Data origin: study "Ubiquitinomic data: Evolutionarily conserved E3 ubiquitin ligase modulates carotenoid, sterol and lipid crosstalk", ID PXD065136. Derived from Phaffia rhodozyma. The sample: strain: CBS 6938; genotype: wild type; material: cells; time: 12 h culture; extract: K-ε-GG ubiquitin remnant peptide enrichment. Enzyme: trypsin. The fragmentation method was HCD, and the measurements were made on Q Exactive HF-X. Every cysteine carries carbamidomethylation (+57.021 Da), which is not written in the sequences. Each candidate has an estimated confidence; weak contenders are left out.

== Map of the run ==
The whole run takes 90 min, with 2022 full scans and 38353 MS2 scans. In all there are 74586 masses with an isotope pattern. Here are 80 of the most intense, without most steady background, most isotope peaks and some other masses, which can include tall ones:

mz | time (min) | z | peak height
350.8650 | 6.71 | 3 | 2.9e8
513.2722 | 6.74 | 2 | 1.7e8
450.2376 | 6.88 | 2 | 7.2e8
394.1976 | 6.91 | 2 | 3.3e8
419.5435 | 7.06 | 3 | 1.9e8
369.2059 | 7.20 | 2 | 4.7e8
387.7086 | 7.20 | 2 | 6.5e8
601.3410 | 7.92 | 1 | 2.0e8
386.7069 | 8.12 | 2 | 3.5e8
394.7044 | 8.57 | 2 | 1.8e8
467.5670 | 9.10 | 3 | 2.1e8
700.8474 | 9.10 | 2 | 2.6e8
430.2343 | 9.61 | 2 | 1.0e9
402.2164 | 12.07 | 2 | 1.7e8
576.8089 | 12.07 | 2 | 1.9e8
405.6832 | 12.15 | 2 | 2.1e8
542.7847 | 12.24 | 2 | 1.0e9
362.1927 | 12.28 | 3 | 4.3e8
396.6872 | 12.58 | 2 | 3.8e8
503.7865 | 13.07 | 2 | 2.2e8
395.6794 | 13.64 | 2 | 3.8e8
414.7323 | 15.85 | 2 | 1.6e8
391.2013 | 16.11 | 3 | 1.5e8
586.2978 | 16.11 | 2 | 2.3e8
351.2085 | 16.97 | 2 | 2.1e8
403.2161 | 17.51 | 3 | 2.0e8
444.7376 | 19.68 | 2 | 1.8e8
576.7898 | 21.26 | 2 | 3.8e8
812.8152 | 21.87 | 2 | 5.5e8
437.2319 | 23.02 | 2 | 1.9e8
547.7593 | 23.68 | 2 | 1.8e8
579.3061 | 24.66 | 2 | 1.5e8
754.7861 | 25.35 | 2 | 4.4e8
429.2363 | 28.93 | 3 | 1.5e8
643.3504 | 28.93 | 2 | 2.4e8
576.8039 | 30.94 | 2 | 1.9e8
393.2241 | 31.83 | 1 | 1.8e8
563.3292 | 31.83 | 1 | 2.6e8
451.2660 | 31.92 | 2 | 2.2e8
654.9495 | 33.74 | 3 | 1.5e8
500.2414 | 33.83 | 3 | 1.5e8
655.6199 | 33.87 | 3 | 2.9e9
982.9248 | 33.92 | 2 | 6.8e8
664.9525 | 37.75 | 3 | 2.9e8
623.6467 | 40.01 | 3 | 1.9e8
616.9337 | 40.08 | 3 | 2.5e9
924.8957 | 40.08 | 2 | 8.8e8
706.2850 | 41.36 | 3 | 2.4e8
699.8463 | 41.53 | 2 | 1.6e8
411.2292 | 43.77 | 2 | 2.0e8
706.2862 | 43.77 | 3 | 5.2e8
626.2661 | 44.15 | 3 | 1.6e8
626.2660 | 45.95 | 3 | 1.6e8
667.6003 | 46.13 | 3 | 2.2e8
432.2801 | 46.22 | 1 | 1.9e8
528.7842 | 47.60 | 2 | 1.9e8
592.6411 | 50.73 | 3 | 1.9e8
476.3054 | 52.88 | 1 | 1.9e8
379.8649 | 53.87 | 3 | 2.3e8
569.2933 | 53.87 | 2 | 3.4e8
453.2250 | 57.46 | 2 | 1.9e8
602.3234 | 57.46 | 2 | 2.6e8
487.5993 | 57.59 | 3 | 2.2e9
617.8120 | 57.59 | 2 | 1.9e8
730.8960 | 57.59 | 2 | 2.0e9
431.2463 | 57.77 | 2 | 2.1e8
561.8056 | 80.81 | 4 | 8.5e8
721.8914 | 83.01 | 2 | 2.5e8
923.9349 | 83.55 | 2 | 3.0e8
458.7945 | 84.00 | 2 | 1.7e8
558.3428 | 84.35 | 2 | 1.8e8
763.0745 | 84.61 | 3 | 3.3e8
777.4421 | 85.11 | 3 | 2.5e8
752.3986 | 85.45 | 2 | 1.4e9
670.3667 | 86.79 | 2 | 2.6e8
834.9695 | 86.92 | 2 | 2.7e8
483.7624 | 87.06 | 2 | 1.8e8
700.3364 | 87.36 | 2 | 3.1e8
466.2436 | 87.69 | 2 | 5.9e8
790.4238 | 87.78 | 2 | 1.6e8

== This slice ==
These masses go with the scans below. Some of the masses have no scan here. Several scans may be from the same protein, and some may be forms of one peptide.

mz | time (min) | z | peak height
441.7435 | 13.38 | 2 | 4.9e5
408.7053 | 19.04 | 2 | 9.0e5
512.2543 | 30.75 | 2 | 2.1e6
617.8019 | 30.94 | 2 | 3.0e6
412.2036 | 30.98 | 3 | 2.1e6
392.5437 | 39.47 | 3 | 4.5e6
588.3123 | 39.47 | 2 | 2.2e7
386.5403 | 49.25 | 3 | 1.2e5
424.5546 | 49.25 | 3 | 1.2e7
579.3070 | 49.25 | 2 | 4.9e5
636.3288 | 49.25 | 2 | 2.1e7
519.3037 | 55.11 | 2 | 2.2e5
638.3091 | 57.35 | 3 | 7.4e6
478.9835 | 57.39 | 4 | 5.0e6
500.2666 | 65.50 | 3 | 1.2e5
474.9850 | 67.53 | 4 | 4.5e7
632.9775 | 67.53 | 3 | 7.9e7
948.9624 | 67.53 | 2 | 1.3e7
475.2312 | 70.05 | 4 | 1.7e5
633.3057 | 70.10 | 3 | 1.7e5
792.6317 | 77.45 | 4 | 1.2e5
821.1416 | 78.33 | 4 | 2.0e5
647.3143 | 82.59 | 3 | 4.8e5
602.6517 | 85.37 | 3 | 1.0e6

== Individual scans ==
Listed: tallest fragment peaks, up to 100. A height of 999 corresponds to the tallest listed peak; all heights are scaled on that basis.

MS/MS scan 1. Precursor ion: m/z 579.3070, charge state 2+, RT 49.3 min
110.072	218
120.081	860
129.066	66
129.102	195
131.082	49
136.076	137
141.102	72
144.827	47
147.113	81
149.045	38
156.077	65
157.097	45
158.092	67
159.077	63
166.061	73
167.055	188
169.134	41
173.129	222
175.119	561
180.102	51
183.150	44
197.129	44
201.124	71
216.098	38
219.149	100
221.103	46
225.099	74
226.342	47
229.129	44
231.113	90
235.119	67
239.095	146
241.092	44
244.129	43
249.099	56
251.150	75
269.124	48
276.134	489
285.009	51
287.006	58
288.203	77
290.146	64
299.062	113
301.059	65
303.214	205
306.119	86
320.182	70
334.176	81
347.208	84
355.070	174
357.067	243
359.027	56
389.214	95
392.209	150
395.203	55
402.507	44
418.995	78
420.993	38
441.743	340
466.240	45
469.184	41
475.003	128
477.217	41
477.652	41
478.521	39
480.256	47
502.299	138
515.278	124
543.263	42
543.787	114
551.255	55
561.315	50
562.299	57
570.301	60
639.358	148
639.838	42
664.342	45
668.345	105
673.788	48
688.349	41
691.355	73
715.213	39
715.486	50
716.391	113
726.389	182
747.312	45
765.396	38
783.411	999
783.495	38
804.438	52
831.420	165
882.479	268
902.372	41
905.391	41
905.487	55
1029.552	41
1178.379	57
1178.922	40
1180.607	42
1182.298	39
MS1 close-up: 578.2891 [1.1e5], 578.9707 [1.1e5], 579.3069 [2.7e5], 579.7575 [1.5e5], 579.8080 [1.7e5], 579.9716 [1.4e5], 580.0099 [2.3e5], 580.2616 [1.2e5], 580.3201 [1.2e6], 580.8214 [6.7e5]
Peptide call: AGFVGSHLVDR
Reliability: almost certain, 99%
From: UDP-glucuronate decarboxylase (A0A0F7SHV6, Phaffia rhodozyma)
Peak identities: y7 = 783.411 | Imm-F = 120.081 | y1 = 175.119 | b3 = 276.134 | y8(2+) = 441.743 | y8 = 882.479 | Imm-H = 110.072 | internal VG-CO = 129.102 | y6 = 726.389 | y7(2+) = 392.209 | y5 = 639.358 | y4 = 502.299 | y9(2+) = 515.278 | y10(2+) = 543.787 | y3 = 389.214 | internal HL = 251.150 | internal SH = 225.099 | y5(2+) = 320.182 | y1-NH3 = 158.092 | b2 = 129.066 | y2 = 290.146 | precursor-H2O(2+) = 570.301 | internal GSHL = 395.203 | internal VG = 157.097 | internal VGS = 244.129 | y9 = 1029.552 | y7-H2O = 765.396

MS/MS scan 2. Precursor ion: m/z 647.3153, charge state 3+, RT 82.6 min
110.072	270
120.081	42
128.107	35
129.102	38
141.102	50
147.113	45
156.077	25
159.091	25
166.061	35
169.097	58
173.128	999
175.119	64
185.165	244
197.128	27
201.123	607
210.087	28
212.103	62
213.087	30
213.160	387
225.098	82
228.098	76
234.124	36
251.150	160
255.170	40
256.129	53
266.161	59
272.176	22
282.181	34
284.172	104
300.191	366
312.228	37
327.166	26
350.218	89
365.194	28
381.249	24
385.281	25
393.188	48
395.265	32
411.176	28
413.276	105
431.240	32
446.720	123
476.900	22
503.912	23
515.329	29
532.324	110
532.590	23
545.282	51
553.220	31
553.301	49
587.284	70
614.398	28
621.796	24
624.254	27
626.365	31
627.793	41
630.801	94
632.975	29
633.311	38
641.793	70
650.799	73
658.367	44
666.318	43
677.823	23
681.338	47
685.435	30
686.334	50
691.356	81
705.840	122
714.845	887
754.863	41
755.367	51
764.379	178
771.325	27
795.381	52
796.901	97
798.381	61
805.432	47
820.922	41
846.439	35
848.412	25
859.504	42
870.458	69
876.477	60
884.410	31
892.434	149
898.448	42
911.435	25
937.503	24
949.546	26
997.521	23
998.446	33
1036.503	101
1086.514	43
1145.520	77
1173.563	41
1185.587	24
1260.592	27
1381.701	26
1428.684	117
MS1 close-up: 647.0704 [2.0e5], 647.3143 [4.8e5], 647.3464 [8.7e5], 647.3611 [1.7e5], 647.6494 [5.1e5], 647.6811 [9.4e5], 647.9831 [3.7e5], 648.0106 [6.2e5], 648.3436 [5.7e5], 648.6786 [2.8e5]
Peptide call: (carb)-TTVSHWVGHPNFEMVR
Reliability: less likely, 35%
From: UDP-glucuronate decarboxylase (A0A0F7SHV6, Phaffia rhodozyma), if the peptide is right
Peak identities: Imm-H = 110.072 | y7 = 892.434 | y7(2+) = 446.720 | b2-H2O = 228.098 | y1 = 175.119 | y13(2+) = 798.381 | y6 = 795.381 | y12(2+) iso1 = 755.367 | y11(2+) = 686.334 | y5 = 681.338 | y9 = 1086.514 | Imm-F = 120.081 | y12(2+) = 754.863 | b3-H2O = 327.166 | b8 = 911.435 | Imm-W = 159.091 | y10 = 1185.587 | y11-NH3(2+) = 677.823 | y13(3+) = 532.590

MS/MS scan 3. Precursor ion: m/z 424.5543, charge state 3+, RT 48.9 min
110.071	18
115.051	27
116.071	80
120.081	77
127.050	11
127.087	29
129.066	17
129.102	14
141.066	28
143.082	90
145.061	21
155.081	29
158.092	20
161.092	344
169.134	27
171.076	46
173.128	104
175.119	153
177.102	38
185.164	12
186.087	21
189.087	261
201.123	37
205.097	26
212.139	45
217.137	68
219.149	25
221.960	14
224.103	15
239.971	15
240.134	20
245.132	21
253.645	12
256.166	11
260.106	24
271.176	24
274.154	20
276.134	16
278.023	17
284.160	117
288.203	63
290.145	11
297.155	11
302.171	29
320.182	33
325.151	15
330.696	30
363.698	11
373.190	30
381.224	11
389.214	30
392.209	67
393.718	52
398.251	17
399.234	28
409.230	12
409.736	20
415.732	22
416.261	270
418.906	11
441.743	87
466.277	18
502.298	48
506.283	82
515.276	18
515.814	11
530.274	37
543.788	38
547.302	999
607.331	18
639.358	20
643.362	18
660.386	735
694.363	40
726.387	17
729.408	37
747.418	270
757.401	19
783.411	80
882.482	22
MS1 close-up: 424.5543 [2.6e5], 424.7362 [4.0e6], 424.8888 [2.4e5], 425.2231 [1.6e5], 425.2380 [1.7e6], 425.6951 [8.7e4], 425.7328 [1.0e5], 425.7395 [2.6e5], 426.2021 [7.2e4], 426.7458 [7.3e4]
Against scan 1, the neutral mass is about 114.04 Da heavier. The two peak together, so the shorter may have broken off the longer in the ion source. Recurring here: that scan's y5(2+), y6, y7, y7(2+), y8, y8(2+), y9(2+) and y10(2+).
Peptide call: GGAGFVGSHLVDR
Reliability: highly likely, 90%
From: UDP-glucuronate decarboxylase (A0A0F7SHV6, Phaffia rhodozyma)
Peak identities: y1 = 175.119 | y8(2+) = 441.743 | y7 = 783.411 | Imm-F = 120.081 | y7(2+) = 392.209 | y4 = 502.298 | y10(2+) = 543.788 | y5(2+) = 320.182 | y3 = 389.214 | b2 = 115.051 | y8 = 882.482 | b3 = 186.087 | a3 = 158.092 | y5 = 639.358 | Imm-H = 110.071 | y9(2+) = 515.276 | y6 = 726.387 | y6(2+) = 363.698 | y2 = 290.145

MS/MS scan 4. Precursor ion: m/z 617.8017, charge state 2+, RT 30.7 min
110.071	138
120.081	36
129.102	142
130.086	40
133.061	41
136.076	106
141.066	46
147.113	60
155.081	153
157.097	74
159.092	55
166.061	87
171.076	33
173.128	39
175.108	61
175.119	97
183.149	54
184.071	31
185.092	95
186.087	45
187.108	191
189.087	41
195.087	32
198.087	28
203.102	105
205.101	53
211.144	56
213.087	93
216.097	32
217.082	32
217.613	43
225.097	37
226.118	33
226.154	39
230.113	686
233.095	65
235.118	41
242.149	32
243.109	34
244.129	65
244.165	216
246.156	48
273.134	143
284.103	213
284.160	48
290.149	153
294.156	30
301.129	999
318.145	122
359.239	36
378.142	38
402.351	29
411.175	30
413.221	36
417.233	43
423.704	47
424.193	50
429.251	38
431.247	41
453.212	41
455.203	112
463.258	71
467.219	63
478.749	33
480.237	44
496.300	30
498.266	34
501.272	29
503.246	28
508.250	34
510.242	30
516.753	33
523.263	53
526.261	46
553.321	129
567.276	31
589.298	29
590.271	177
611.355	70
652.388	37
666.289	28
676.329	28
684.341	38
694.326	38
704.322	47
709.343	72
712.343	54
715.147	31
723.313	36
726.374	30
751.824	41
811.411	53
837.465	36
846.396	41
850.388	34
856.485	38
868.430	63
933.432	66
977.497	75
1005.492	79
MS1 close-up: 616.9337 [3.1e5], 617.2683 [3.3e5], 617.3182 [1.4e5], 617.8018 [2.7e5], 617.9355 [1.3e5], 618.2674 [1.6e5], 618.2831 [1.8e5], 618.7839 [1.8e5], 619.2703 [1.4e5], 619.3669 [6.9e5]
Peptide call: TTVSHWVGHPN
Reliability: almost certain, 99%
From: UDP-glucuronate decarboxylase (A0A0F7SHV6, Phaffia rhodozyma)
Peak identities: y2 = 230.113 | Imm-H = 110.071 | b2 = 203.102 | b2-H2O = 185.092 | y2-NH3 = 213.087 | b9 = 1005.492 | a9 = 977.497 | y6 = 709.343 | y8 = 933.432 | y8(2+) = 467.219 | b8 = 868.430 | a2 = 175.108 | Imm-W = 159.092 | b6 = 712.343 | y5 = 523.263 | b7 = 811.411 | y4 = 424.193 | b3-H2O = 284.160 | y7(2+) = 423.704 | b5 = 526.261 | internal HWVG = 480.237 | y1 = 133.061 | y7 = 846.396 | a6 = 684.341 | b6-H2O = 694.326 | a5 = 498.266 | b5-H2O = 508.250 | y9(2+) = 516.753 | y10(2+) = 567.276 | internal VGH = 294.156 | internal VSHW = 510.242 | internal SHW = 411.175 | b9(2+) = 503.246

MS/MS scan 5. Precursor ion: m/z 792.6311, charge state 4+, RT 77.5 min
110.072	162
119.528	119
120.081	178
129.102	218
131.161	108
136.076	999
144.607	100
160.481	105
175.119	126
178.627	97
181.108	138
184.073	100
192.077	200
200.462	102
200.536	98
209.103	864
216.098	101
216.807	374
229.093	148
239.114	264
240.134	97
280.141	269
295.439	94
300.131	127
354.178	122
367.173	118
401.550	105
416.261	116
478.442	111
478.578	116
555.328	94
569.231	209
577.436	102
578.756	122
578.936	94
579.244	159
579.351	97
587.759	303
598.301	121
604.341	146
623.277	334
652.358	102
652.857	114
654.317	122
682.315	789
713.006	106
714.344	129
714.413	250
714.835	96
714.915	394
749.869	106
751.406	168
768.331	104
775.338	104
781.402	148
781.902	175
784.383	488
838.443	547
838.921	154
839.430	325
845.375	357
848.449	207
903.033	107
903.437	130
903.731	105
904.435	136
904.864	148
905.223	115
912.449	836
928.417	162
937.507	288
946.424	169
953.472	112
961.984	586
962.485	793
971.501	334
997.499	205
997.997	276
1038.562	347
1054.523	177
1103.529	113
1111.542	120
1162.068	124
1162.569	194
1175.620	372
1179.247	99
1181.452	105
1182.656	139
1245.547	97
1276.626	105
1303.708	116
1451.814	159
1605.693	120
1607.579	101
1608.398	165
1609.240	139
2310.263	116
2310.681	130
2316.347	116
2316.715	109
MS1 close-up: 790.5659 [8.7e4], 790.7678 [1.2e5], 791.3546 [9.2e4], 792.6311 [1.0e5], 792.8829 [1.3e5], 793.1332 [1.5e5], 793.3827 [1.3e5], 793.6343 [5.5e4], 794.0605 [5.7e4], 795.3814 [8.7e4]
Peptide call: AHASSDLYTNNAVFDEEKHTVSFSTLQR
Reliability: almost certain, 99%
From: UDP-glucuronate decarboxylase (A0A0F7SHV6, Phaffia rhodozyma)
Peak identities: Imm-Y = 136.076 | b2 = 209.103 | y15(2+) = 912.449 | y16(2+) iso1 = 962.485 | b7 = 682.315 | y16(2+) = 961.984 | y7 = 838.443 | y10 = 1175.620 | b8 = 845.375 | y9 = 1038.562 | b12(2+) = 623.277 | b11(2+) = 587.759 | y8 = 937.507 | y17(2+) iso1 = 997.997 | b3 = 280.141 | internal HT = 239.114 | b6 = 569.231 | y17(2+) = 997.499 | y20(2+) iso1 = 1162.569 | Imm-F = 120.081 | y18(2+) = 1054.523 | y13(2+) iso1 = 781.902 | b9 = 946.424 | y6 = 751.406 | Imm-H = 110.072 | b9-H2O = 928.417 | b11-NH3(2+) = 579.244 | y14(2+) = 838.921 | y13(2+) = 781.402 | internal NN = 229.093 | y5 = 604.341 | a2 = 181.108 | y15-H2O(2+) = 903.437 | internal NNA = 300.131 | y1 = 175.119 | y20(2+) = 1162.068 | b11-H2O(2+) = 578.756 | a7 = 654.317 | y19(2+) = 1111.542 | b4 = 367.173 | y11 = 1303.708 | y3 = 416.261 | y11(2+) iso1 = 652.857 | y16-NH3(2+) = 953.472 | y11(2+) = 652.358 | internal TN = 216.098 | b12 = 1245.547

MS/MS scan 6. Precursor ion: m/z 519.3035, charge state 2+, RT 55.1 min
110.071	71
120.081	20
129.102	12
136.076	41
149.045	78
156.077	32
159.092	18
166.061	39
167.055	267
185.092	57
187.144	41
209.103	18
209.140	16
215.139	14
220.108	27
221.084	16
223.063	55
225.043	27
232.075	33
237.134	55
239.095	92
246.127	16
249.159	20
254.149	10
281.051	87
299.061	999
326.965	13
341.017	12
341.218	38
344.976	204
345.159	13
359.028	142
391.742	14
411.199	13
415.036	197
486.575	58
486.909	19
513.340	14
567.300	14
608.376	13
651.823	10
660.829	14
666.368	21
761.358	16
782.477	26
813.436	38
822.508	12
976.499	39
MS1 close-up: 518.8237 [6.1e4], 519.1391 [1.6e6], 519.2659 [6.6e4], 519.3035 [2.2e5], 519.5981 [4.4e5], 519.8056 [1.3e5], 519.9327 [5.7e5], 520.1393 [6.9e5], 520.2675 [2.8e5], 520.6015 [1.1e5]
Peptide call: (ac)-AAAPATPVLGK
Reliability: highly likely, 90%
From: UDP-glucuronate decarboxylase (A0A0F7SHV6, Phaffia rhodozyma)
Peak identities: b2 = 185.092 | y8 = 782.477 | y5 = 513.340 | y8(2+) = 391.742 | y1-H2O = 129.102

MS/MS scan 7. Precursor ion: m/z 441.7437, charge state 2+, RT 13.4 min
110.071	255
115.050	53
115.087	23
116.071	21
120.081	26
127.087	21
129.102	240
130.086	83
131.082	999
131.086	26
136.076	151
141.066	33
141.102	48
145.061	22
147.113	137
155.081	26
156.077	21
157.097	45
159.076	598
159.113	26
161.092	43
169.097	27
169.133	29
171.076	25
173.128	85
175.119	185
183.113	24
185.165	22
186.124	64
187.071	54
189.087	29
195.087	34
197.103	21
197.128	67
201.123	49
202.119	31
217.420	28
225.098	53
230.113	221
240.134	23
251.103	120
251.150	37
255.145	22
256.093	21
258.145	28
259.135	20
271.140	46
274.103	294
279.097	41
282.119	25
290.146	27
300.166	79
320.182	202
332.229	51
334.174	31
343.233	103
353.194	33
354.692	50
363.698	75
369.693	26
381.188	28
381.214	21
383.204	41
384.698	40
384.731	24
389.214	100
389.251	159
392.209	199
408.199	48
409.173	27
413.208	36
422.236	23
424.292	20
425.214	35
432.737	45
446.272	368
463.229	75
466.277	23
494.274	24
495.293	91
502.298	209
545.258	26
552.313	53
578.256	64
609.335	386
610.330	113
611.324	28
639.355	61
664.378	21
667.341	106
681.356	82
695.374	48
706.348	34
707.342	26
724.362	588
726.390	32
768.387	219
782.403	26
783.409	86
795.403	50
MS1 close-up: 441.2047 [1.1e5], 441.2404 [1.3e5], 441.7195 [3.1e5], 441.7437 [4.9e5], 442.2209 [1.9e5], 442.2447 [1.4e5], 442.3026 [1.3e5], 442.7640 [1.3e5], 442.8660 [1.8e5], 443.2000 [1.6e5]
Relative to scan 1, the neutral mass is about 275.13 Da lighter. The peaks in common include that scan's y2, y3, y4, y5, y5(2+), y6, y7 and y7(2+).
Peptide call: VGSHLVDR
Reliability: almost certain, 99%
From: UDP-glucuronate decarboxylase (A0A0F7SHV6, Phaffia rhodozyma)
Peak identities: Imm-H = 110.071 | a2 = 129.102 | y4 = 502.298 | y5(2+) = 320.182 | y7(2+) = 392.209 | y1 = 175.119 | y3 = 389.214 | y7 = 783.409 | y6(2+) = 363.698 | y5 = 639.355 | precursor-H2O(2+) = 432.737 | b2 = 157.097 | y7-H2O(2+) = 383.204 | a4 = 353.194 | y6 = 726.390 | b4 = 381.188 | y2 = 290.146 | internal GSH = 282.119 | b5 = 494.274 | a5 = 466.277

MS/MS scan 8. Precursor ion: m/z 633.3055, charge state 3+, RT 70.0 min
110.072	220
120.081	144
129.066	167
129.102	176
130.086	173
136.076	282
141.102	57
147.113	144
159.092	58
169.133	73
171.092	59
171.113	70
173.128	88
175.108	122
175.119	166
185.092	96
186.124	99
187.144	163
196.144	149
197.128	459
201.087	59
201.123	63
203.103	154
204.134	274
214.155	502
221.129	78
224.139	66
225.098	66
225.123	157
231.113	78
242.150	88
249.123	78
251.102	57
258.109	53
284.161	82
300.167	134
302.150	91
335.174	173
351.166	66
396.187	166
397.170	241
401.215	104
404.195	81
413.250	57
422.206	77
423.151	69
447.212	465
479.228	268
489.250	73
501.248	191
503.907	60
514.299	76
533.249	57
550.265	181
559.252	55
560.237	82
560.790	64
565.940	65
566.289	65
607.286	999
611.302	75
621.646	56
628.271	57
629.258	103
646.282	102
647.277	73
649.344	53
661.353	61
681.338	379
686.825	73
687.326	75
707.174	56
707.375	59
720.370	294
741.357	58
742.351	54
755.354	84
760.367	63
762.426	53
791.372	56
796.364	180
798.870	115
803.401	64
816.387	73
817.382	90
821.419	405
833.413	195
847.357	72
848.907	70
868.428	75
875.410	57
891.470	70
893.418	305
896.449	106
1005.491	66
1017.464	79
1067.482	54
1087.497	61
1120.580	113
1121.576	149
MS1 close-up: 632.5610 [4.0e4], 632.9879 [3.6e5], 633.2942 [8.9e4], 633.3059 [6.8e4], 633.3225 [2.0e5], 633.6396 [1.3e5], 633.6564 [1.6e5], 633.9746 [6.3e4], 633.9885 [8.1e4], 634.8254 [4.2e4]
Compared with scan 4, the neutral mass is about 663.31 Da heavier. Shared peaks include that scan's b2, b8 and b9. Moved by the same mass, divided by the ion's charge: that scan's y1 to 796.364 (y6 here), y2 to 893.418 (y7 here), y4 to 1087.497 (y9 here), y7(2+) to 755.354 (y12(2+) here), y8(2+) to 798.870 (y13(2+) here).
Peptide call: TTVSHWVGHPN(deam)FEMVR
Reliability: almost certain, 99%
From: UDP-glucuronate decarboxylase (A0A0F7SHV6, Phaffia rhodozyma)
Peak identities: y7(2+) = 447.212 | y5 = 681.338 | y7 = 893.418 | Imm-H = 110.072 | y6 = 796.364 | y1 = 175.119 | b2 = 203.103 | Imm-F = 120.081 | a2 = 175.108 | y13(2+) = 798.870 | b2-H2O = 185.092 | y12(2+) = 755.354 | b3-H2O = 284.161 | b8 = 868.428 | y11(2+) iso1 = 687.326 | y11(2+) = 686.825 | b9 = 1005.491 | y14(3+) = 565.940 | y9 = 1087.497 | Imm-W = 159.092 | y7-H2O = 875.410

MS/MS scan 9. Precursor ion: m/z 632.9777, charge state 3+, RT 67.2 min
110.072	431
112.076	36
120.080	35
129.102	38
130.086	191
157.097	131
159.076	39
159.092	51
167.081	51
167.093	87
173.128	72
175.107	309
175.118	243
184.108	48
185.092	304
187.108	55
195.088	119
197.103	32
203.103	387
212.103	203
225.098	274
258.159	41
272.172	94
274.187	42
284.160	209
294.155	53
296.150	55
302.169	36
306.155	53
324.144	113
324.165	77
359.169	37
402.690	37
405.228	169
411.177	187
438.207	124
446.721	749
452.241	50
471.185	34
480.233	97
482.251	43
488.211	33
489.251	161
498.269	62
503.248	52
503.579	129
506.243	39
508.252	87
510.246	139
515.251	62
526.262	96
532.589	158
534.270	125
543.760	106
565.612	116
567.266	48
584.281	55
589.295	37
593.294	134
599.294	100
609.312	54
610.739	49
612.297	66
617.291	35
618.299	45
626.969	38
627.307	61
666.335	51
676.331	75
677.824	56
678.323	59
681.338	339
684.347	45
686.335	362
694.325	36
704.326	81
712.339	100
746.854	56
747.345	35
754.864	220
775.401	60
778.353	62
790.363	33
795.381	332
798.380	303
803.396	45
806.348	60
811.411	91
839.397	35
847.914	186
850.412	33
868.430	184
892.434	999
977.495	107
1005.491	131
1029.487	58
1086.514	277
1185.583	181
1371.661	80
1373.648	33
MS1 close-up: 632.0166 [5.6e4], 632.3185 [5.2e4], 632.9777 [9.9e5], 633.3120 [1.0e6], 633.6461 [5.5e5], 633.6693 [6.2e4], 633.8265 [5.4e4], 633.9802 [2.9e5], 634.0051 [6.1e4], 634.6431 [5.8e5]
Against scan 8, the neutral mass is about 0.98 Da lighter. The peaks in common include scan 8's b2, b8, b9, y1 and y5. Moved by the same mass, divided by the ion's charge: that scan's y6 to 795.381, y7 to 892.434, y7(2+) to 446.721, y9 to 1086.514, y11(2+) to 686.335.
Peptide call: TTVSHWVGHPNFEMVR
Reliability: almost certain, 99%
From: UDP-glucuronate decarboxylase (A0A0F7SHV6, Phaffia rhodozyma)
Peak identities: y7 = 892.434 | y7(2+) = 446.721 | Imm-H = 110.072 | b2 = 203.103 | y11(2+) = 686.335 | y5 = 681.338 | y6 = 795.381 | a2 = 175.107 | b2-H2O = 185.092 | y13(2+) = 798.380 | y9 = 1086.514 | internal SH = 225.098 | y1 = 175.118 | y12(2+) = 754.864 | b3-H2O = 284.160 | internal PN = 212.103 | internal SHW = 411.177 | y14(2+) = 847.914 | b8 = 868.430 | y10 = 1185.583 | y3 = 405.228 | y13(3+) = 532.589 | internal VSHW = 510.246 | y10(2+) = 593.294 | internal VG = 157.097 | b9 = 1005.491 | y4 = 534.270 | y7-NH3(2+) = 438.207 | internal GH = 195.088 | y14(3+) = 565.612 | internal HW = 324.144 | a9 = 977.495 | y9(2+) = 543.760 | b6 = 712.339 | y15(3+) = 599.294 | internal HWVG = 480.233 | b5 = 526.262 | b7 = 811.411 | b5-H2O = 508.252 | internal GH-CO = 167.093 | y11 = 1371.661 | internal VSH = 324.165 | a5 = 498.269 | y8(2+) = 515.251 | y6-NH3 = 778.353 | precursor-NH3(3+) = 627.307 | y11-NH3(2+) iso1 = 678.323 | y8 = 1029.487 | y11-NH3(2+) = 677.824 | b13(2+) = 746.854 | internal HW-CO = 296.150 | internal VS = 187.108 | internal VGH = 294.155 | internal VSH-H2O = 306.155 | b9(2+) = 503.248 | Imm-W = 159.092 | internal PN-CO = 184.108 | a6 = 684.347 | y2 = 274.187 | y8-H2O(2+) = 506.243 | precursor-H2O(3+) = 626.969 | internal VG-CO = 129.102 | internal PNF = 359.169 | b6-H2O = 694.325 | b3 = 302.169 | Imm-F = 120.080 | y14-NH3(2+) = 839.397 | internal PNFE = 488.211 | internal SH-CO = 197.103

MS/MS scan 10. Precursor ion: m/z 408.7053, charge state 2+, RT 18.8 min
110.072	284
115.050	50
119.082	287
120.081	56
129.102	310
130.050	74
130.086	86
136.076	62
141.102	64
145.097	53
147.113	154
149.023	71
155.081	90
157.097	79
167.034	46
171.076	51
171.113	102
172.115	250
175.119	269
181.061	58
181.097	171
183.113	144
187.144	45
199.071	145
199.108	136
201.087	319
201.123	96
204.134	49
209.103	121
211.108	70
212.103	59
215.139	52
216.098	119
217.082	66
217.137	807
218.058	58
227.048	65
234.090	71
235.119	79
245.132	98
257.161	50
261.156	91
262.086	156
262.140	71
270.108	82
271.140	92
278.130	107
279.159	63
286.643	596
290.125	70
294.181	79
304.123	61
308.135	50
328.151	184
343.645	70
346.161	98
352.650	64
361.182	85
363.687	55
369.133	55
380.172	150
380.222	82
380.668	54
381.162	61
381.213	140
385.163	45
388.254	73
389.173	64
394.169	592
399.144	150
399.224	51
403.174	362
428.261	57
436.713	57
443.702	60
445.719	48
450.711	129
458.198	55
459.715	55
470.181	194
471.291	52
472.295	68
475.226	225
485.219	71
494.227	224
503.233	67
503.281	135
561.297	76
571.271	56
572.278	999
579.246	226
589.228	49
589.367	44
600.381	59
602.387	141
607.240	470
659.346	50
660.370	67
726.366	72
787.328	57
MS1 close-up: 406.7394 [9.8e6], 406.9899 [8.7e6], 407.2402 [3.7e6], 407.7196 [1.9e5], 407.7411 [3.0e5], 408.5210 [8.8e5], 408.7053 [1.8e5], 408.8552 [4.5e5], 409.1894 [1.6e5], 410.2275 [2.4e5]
Peptide call: MLPNADR
Reliability: less likely, 30%
From: UDP-glucuronate decarboxylase (A0A0F7SHV6, Phaffia rhodozyma), if the peptide is right
Peak identities: y5 = 572.278 | a2 = 217.137 | y5(2+) = 286.643 | y1 = 175.119 | y4 = 475.226 | y5-NH3(2+) = 278.130 | b2 = 245.132 | y3 = 361.182 | y4-NH3 = 458.198

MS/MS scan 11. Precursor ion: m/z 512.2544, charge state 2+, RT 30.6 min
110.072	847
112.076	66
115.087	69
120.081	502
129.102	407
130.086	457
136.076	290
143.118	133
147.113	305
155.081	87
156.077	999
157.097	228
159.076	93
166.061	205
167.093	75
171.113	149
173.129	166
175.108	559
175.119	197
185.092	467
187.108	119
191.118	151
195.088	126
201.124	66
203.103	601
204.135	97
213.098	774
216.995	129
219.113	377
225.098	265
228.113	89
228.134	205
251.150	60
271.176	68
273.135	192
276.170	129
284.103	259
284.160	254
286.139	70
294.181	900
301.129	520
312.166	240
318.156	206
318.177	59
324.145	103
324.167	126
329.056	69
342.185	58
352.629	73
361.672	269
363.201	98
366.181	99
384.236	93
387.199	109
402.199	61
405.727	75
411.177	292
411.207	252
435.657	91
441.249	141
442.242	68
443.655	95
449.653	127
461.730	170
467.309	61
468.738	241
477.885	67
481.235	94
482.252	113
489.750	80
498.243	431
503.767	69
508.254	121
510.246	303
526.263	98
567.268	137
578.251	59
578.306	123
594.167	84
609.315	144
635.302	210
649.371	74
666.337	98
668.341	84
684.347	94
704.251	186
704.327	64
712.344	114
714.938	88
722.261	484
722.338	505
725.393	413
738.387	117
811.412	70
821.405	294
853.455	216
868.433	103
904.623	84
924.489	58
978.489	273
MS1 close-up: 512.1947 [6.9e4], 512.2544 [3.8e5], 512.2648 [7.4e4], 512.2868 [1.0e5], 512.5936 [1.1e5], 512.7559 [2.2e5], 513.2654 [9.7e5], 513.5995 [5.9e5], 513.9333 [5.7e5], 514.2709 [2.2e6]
Compared with scan 4, the neutral mass is about 211.09 Da lighter. Recurring here: that scan's b2, b5, b6, b7 and b8. Shifted by that mass, divided by the ion's charge: scan 4's y4 to 213.098 (y2 here), y5 to 312.166 (y3 here), y6 to 498.243 (y4 here), y7 to 635.302 (y5 here), y7(2+) to 318.156 (y5(2+) here).
Peptide call: TTVSHWVGH
Reliability: almost certain, 99%
From: UDP-glucuronate decarboxylase (A0A0F7SHV6, Phaffia rhodozyma)
Peak identities: y1 = 156.077 | Imm-H = 110.072 | y2 = 213.098 | b2 = 203.103 | a2 = 175.108 | y6 = 722.338 | b2-H2O = 185.092 | y4 = 498.243 | internal VSHW = 510.246 | y7 = 821.405 | internal SHW = 411.177 | y6(2+) = 361.672 | b3-H2O = 284.160 | y7(2+) = 411.207 | y3 = 312.166 | y5 = 635.302 | y5(2+) = 318.156 | y8(2+) = 461.730 | y2-H2O = 195.088 | internal VSH = 324.167 | b5-H2O = 508.254 | b6 = 712.344 | b8 = 868.433 | b5 = 526.263 | a6 = 684.347 | b7 = 811.412 | y6-H2O = 704.327 | y7-H2O(2+) = 402.199

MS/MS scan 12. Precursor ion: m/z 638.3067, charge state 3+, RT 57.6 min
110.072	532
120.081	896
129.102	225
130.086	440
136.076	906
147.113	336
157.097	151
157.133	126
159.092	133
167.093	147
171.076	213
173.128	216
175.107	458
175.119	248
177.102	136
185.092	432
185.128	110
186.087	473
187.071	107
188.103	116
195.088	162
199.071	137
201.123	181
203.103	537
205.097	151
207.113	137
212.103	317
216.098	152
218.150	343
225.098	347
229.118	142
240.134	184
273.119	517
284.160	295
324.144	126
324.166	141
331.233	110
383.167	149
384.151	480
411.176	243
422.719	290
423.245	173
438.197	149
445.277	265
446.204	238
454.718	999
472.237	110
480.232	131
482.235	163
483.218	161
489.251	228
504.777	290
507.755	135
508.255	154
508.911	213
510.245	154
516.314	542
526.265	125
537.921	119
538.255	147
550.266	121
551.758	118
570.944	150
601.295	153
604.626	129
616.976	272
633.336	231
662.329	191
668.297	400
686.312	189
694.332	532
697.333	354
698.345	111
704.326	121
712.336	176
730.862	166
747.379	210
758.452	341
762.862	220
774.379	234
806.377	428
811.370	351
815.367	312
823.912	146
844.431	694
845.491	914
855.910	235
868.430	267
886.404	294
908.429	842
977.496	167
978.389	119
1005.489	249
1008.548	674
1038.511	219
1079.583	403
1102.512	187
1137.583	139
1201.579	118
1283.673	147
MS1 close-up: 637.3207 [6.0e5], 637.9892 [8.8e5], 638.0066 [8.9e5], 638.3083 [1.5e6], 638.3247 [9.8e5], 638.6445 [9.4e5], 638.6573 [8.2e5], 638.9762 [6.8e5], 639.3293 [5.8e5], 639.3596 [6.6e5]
Against scan 9, the neutral mass is about 15.99 Da heavier. Shared peaks include that scan's b2, b5, b6, b8, b9 and y1. Moved by the same mass, divided by the ion's charge: that scan's y4 to 550.266, y5 to 697.333, y6 to 811.370, y7 to 908.429, y7(2+) to 454.718.
Peptide call: TTVSHWVGHPNFEM(ox)VR
Reliability: almost certain, 99%
From: UDP-glucuronate decarboxylase (A0A0F7SHV6, Phaffia rhodozyma)
Peak identities: y7(2+) = 454.718 | Imm-F = 120.081 | y7 = 908.429 | y7-CH4SO = 844.431 | b2 = 203.103 | Imm-H = 110.072 | y11(2+) = 694.332 | a2 = 175.107 | b2-H2O = 185.092 | y13(2+) = 806.377 | y5 = 697.333 | y6 = 811.370 | b3-H2O = 284.160 | y7-CH4SO(2+) = 422.719 | precursor-CH4SO(3+) = 616.976 | b8 = 868.430 | b9 = 1005.489 | y1 = 175.119 | internal SHW = 411.176 | y7-NH3(2+) = 446.204 | y14(2+) = 855.910 | y13-CH4SO(2+) = 774.379 | y5-CH4SO = 633.336 | y12(2+) = 762.862 | y9-CH4SO = 1038.511 | y6-CH4SO = 747.379 | y11-CH4SO(2+) = 662.329 | y9 = 1102.512 | b6 = 712.336 | a9 = 977.496 | y12-CH4SO(2+) = 730.862 | internal VSHW = 510.245 | b5-H2O = 508.255 | y10(2+) = 601.295 | y14(3+) = 570.944 | y13(3+) iso1 = 538.255 | y14-CH4SO(2+) = 823.912 | internal VSH = 324.166 | y10-CH4SO = 1137.583 | Imm-W = 159.092 | internal HWVG = 480.232 | y15(3+) = 604.626 | b5 = 526.265 | y4 = 550.266 | y13(3+) = 537.921 | y10 = 1201.579 | y9(2+) = 551.758

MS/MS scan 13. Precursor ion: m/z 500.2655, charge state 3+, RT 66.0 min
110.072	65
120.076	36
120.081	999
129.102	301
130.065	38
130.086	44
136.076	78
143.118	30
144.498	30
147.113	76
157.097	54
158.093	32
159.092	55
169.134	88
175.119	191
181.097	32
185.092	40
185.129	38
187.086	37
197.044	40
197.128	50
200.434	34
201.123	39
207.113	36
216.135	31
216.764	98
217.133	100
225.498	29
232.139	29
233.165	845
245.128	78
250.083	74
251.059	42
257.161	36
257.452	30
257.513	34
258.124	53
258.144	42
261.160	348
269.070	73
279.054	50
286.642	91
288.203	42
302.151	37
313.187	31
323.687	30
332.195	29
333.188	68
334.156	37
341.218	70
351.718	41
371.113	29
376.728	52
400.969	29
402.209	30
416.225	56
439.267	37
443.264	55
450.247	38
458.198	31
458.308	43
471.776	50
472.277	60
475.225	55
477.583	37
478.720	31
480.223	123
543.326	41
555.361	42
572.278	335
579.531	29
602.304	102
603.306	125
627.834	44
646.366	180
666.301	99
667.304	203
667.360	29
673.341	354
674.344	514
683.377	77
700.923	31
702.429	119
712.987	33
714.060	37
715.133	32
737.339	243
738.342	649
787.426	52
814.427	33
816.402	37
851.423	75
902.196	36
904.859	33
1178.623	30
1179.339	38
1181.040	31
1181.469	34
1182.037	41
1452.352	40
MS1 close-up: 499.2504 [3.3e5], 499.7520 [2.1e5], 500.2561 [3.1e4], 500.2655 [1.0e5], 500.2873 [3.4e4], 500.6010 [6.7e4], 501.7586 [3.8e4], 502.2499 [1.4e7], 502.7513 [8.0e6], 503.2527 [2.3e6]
Peptide call: FPPVK(gg)MLPNADR
Reliability: almost certain, 99%
From: UDP-glucuronate decarboxylase (A0A0F7SHV6, Phaffia rhodozyma)
Peak identities: Imm-F = 120.081 | y5 = 572.278 | y1 = 175.119 | a2 = 217.133 | y5(2+) = 286.642 | b2 = 245.128 | b5-H2O(2+) = 333.188 | y4 = 475.225 | y10(2+) = 627.834 | internal PVK(gg) = 439.267 | y7 = 816.402 | b6 = 814.427 | y3(2+) = 181.097 | y1-NH3 = 158.093 | y4-NH3 = 458.198 | internal PPVK(gg)M = 667.360
Likely interfering peptide: FLAWM(ox)TGR, 2+, precursor 499.25. Ions: y2 = 232.139 | b2 = 261.160 | b3 = 332.195 | y4 = 480.223 | y5 = 666.301 | y6 = 737.339

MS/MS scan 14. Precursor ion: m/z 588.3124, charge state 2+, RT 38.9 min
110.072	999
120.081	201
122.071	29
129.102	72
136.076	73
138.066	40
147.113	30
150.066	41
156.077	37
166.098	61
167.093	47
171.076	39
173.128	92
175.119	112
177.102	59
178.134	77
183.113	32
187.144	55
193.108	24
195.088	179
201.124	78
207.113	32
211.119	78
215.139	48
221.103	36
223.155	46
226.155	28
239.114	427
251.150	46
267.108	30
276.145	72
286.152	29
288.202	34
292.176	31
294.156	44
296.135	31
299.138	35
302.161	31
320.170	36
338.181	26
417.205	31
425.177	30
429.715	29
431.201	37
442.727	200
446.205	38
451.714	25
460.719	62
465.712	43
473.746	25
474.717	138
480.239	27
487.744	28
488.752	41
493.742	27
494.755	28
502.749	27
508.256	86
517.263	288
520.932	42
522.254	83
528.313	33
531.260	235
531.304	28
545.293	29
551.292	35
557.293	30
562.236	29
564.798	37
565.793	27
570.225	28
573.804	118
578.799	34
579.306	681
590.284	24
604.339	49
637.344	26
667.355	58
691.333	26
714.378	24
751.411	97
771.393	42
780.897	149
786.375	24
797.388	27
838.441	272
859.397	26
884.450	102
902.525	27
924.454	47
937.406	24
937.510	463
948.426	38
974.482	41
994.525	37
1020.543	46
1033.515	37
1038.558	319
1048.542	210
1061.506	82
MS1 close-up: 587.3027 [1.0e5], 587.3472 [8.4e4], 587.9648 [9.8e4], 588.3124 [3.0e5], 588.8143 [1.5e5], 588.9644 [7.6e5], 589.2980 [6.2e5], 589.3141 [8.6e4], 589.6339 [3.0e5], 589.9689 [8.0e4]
Against scan 5, this peptide measures about 1991.89 Da lighter. The peaks in common include scan 5's y1, y5, y6, y7, y8 and y9.
Peptide call: HTVSFSTLQR
Reliability: almost certain, 99%
From: UDP-glucuronate decarboxylase (A0A0F7SHV6, Phaffia rhodozyma)
Peak identities: Imm-H = 110.072 | precursor-H2O(2+) = 579.306 | y8 = 937.510 | b2 = 239.114 | y9 = 1038.558 | y7 = 838.441 | Imm-F = 120.081 | y1 = 175.119 | y6 = 751.411 | internal TV-CO = 173.128 | internal TV = 201.124 | a2 = 211.119 | internal TL-CO = 187.144 | y5 = 604.339 | internal TL = 215.139 | y9-H2O = 1020.543 | b2-H2O = 221.103 | b3-H2O = 320.170 | internal TV-H2O = 183.113 | y2-NH3 = 286.152 | b3 = 338.181

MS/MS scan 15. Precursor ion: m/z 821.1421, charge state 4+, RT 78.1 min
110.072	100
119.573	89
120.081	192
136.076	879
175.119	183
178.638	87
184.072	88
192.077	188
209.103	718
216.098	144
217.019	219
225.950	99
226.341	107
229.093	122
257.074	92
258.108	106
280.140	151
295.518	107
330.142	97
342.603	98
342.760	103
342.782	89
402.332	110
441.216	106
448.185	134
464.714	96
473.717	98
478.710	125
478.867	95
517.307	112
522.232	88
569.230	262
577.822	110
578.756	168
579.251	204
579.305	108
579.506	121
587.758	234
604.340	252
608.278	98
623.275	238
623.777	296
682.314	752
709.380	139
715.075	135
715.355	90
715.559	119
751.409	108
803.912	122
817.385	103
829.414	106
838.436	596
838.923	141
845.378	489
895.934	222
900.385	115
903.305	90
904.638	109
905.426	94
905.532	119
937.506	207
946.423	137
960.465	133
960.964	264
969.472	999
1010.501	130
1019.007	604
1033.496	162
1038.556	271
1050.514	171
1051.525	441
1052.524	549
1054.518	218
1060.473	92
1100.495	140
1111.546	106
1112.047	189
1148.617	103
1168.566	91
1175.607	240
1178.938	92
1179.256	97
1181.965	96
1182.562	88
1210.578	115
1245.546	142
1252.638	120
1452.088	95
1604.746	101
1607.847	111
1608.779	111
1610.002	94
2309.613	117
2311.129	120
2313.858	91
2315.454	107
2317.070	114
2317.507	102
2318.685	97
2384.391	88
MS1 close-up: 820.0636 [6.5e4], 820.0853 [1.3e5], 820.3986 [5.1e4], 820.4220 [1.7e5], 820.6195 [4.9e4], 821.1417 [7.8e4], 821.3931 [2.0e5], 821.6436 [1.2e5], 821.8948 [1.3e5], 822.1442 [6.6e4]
Compared with scan 5, this peptide measures about 114.04 Da heavier. Recurring here: that scan's b12(2+), y1, y5, y6, y7, y8, y9 and y10. Moved by the same mass, divided by the ion's charge: that scan's y11(2+) to 709.380, y14(2+) to 895.934, y15(2+) to 969.472, y16(2+) to 1019.007, y17(2+) to 1054.518.
Peptide call: AHASSDLYTNNAVFDEEK(gg)HTVSFSTLQR
Reliability: almost certain, 99%
From: UDP-glucuronate decarboxylase (A0A0F7SHV6, Phaffia rhodozyma)
Peak identities: y15(2+) = 969.472 | Imm-Y = 136.076 | b7 = 682.314 | b2 = 209.103 | y16(2+) = 1019.007 | y7 = 838.436 | b8 = 845.378 | b12(2+) iso1 = 623.777 | y9 = 1038.556 | y15-NH3(2+) = 960.964 | b6 = 569.230 | y5 = 604.340 | y10 = 1175.607 | b12(2+) = 623.275 | b11(2+) = 587.758 | y14(2+) = 895.934 | y17(2+) = 1054.518 | y8 = 937.506 | b11-NH3(2+) = 579.251 | Imm-F = 120.081 | y18(2+) iso1 = 1112.047 | y1 = 175.119 | b11-H2O(2+) = 578.756 | b3 = 280.140 | internal TN = 216.098 | b12 = 1245.546 | y11(2+) = 709.380 | b9 = 946.423 | y15-H2O(2+) = 960.465 | internal NN = 229.093 | y20-NH3(2+) = 1210.578 | y4 = 517.307 | y10-H2O(2+) = 579.305 | y6 = 751.409 | y13-H2O(2+) = 829.414 | y18(2+) = 1111.546 | a8 = 817.385 | Imm-H = 110.072 | b9(2+) = 473.717 | internal TNN = 330.142 | b9-H2O(2+) = 464.714 | b10 = 1060.473 | y19(2+) = 1168.566

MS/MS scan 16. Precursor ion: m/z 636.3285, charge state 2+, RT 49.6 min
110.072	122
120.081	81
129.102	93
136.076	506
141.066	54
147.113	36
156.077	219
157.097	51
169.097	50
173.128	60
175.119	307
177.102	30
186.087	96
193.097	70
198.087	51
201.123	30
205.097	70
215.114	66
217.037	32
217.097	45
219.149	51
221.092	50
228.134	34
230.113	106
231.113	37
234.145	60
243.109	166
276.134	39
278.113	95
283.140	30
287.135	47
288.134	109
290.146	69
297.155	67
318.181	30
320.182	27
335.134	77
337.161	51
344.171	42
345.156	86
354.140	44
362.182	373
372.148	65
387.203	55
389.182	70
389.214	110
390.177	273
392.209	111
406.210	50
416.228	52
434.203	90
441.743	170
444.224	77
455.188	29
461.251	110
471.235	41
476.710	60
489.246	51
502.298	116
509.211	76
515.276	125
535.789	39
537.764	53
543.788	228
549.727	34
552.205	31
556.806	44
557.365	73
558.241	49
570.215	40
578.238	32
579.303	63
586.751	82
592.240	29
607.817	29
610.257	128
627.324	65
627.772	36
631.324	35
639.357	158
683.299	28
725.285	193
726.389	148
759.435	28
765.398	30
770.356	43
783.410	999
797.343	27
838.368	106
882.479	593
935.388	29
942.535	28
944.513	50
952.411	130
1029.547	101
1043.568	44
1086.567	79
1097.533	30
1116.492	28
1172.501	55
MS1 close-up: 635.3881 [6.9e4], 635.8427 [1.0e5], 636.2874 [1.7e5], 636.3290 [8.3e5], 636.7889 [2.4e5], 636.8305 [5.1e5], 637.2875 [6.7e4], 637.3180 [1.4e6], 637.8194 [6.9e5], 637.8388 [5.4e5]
Same neutral mass as scan 3, at another charge. The peaks in common include scan 3's y5, y6, y7, y7(2+), y8, y8(2+), y9(2+) and y10(2+).
Peptide call: GGAGFVGSHLVDR
Reliability: almost certain, 99%
From: UDP-glucuronate decarboxylase (A0A0F7SHV6, Phaffia rhodozyma)
Peak identities: y7 = 783.410 | y8 = 882.479 | a5 = 362.182 | y1 = 175.119 | b5 = 390.177 | y10(2+) = 543.788 | y8(2+) = 441.743 | b4 = 243.109 | y5 = 639.357 | y6 = 726.389 | y9(2+) = 515.276 | Imm-H = 110.072 | y4 = 502.298 | y7(2+) = 392.209 | a6 = 461.251 | y3 = 389.214 | y9 = 1029.547 | b3 = 186.087 | internal VG-CO = 129.102 | Imm-F = 120.081 | y10 = 1086.567 | internal GF = 205.097 | y2 = 290.146 | a4 = 215.114 | precursor-H2O(2+) = 627.324 | y11(2+) = 579.303 | internal VG = 157.097 | b6 = 489.246 | b9 = 770.356 | b6-H2O = 471.235 | internal AGF = 276.134 | y7-H2O = 765.398 | b12 = 1097.533 | internal GF-CO = 177.102 | y12(2+) = 607.817

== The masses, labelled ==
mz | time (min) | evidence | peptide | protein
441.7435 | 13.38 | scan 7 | VGSHLVDR | UDP-glucuronate decarboxylase (A0A0F7SHV6)
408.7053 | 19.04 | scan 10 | MLPNADR (only a guess) | UDP-glucuronate decarboxylase (A0A0F7SHV6), if the peptide is right
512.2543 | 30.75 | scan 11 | TTVSHWVGH | UDP-glucuronate decarboxylase (A0A0F7SHV6)
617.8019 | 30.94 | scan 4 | TTVSHWVGHPN | UDP-glucuronate decarboxylase (A0A0F7SHV6)
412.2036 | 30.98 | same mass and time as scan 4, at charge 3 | TTVSHWVGHPN | UDP-glucuronate decarboxylase (A0A0F7SHV6)
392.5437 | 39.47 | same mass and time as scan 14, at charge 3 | HTVSFSTLQR | UDP-glucuronate decarboxylase (A0A0F7SHV6)
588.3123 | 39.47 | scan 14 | HTVSFSTLQR | UDP-glucuronate decarboxylase (A0A0F7SHV6)
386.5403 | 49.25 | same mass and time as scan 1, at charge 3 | AGFVGSHLVDR | UDP-glucuronate decarboxylase (A0A0F7SHV6)
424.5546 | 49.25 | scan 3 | GGAGFVGSHLVDR | UDP-glucuronate decarboxylase (A0A0F7SHV6)
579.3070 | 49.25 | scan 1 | AGFVGSHLVDR | UDP-glucuronate decarboxylase (A0A0F7SHV6)
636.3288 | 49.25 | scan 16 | GGAGFVGSHLVDR | UDP-glucuronate decarboxylase (A0A0F7SHV6)
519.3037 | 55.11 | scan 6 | (ac)-AAAPATPVLGK | UDP-glucuronate decarboxylase (A0A0F7SHV6)
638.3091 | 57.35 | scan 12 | TTVSHWVGHPNFEM(ox)VR | UDP-glucuronate decarboxylase (A0A0F7SHV6)
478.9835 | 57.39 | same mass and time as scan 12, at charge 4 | TTVSHWVGHPNFEM(ox)VR | UDP-glucuronate decarboxylase (A0A0F7SHV6)
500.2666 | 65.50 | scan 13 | FPPVK(gg)MLPNADR | UDP-glucuronate decarboxylase (A0A0F7SHV6)
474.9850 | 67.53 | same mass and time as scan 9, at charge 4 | TTVSHWVGHPNFEMVR | UDP-glucuronate decarboxylase (A0A0F7SHV6)
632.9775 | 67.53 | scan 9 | TTVSHWVGHPNFEMVR | UDP-glucuronate decarboxylase (A0A0F7SHV6)
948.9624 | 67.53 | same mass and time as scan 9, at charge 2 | TTVSHWVGHPNFEMVR | UDP-glucuronate decarboxylase (A0A0F7SHV6)
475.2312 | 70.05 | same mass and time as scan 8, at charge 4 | TTVSHWVGHPN(deam)FEMVR | UDP-glucuronate decarboxylase (A0A0F7SHV6)
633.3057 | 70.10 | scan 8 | TTVSHWVGHPN(deam)FEMVR | UDP-glucuronate decarboxylase (A0A0F7SHV6)
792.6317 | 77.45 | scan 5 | AHASSDLYTNNAVFDEEKHTVSFSTLQR | UDP-glucuronate decarboxylase (A0A0F7SHV6)
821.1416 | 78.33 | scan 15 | AHASSDLYTNNAVFDEEK(gg)HTVSFSTLQR | UDP-glucuronate decarboxylase (A0A0F7SHV6)
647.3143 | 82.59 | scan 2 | (carb)-TTVSHWVGHPNFEMVR (only a guess) | UDP-glucuronate decarboxylase (A0A0F7SHV6), if the peptide is right
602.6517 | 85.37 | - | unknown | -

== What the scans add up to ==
- Scans 1, 3, 4, 5, 6, 7, 8, 9, 11, 12, 13, 14, 15 and 16: 10 peptides of UDP-glucuronate decarboxylase (A0A0F7SHV6, Phaffia rhodozyma). These scans cover residues 2-12, 49-88, 95-107 and 127-142 of its 410 residues. Scans 2 and 10 may belong here too.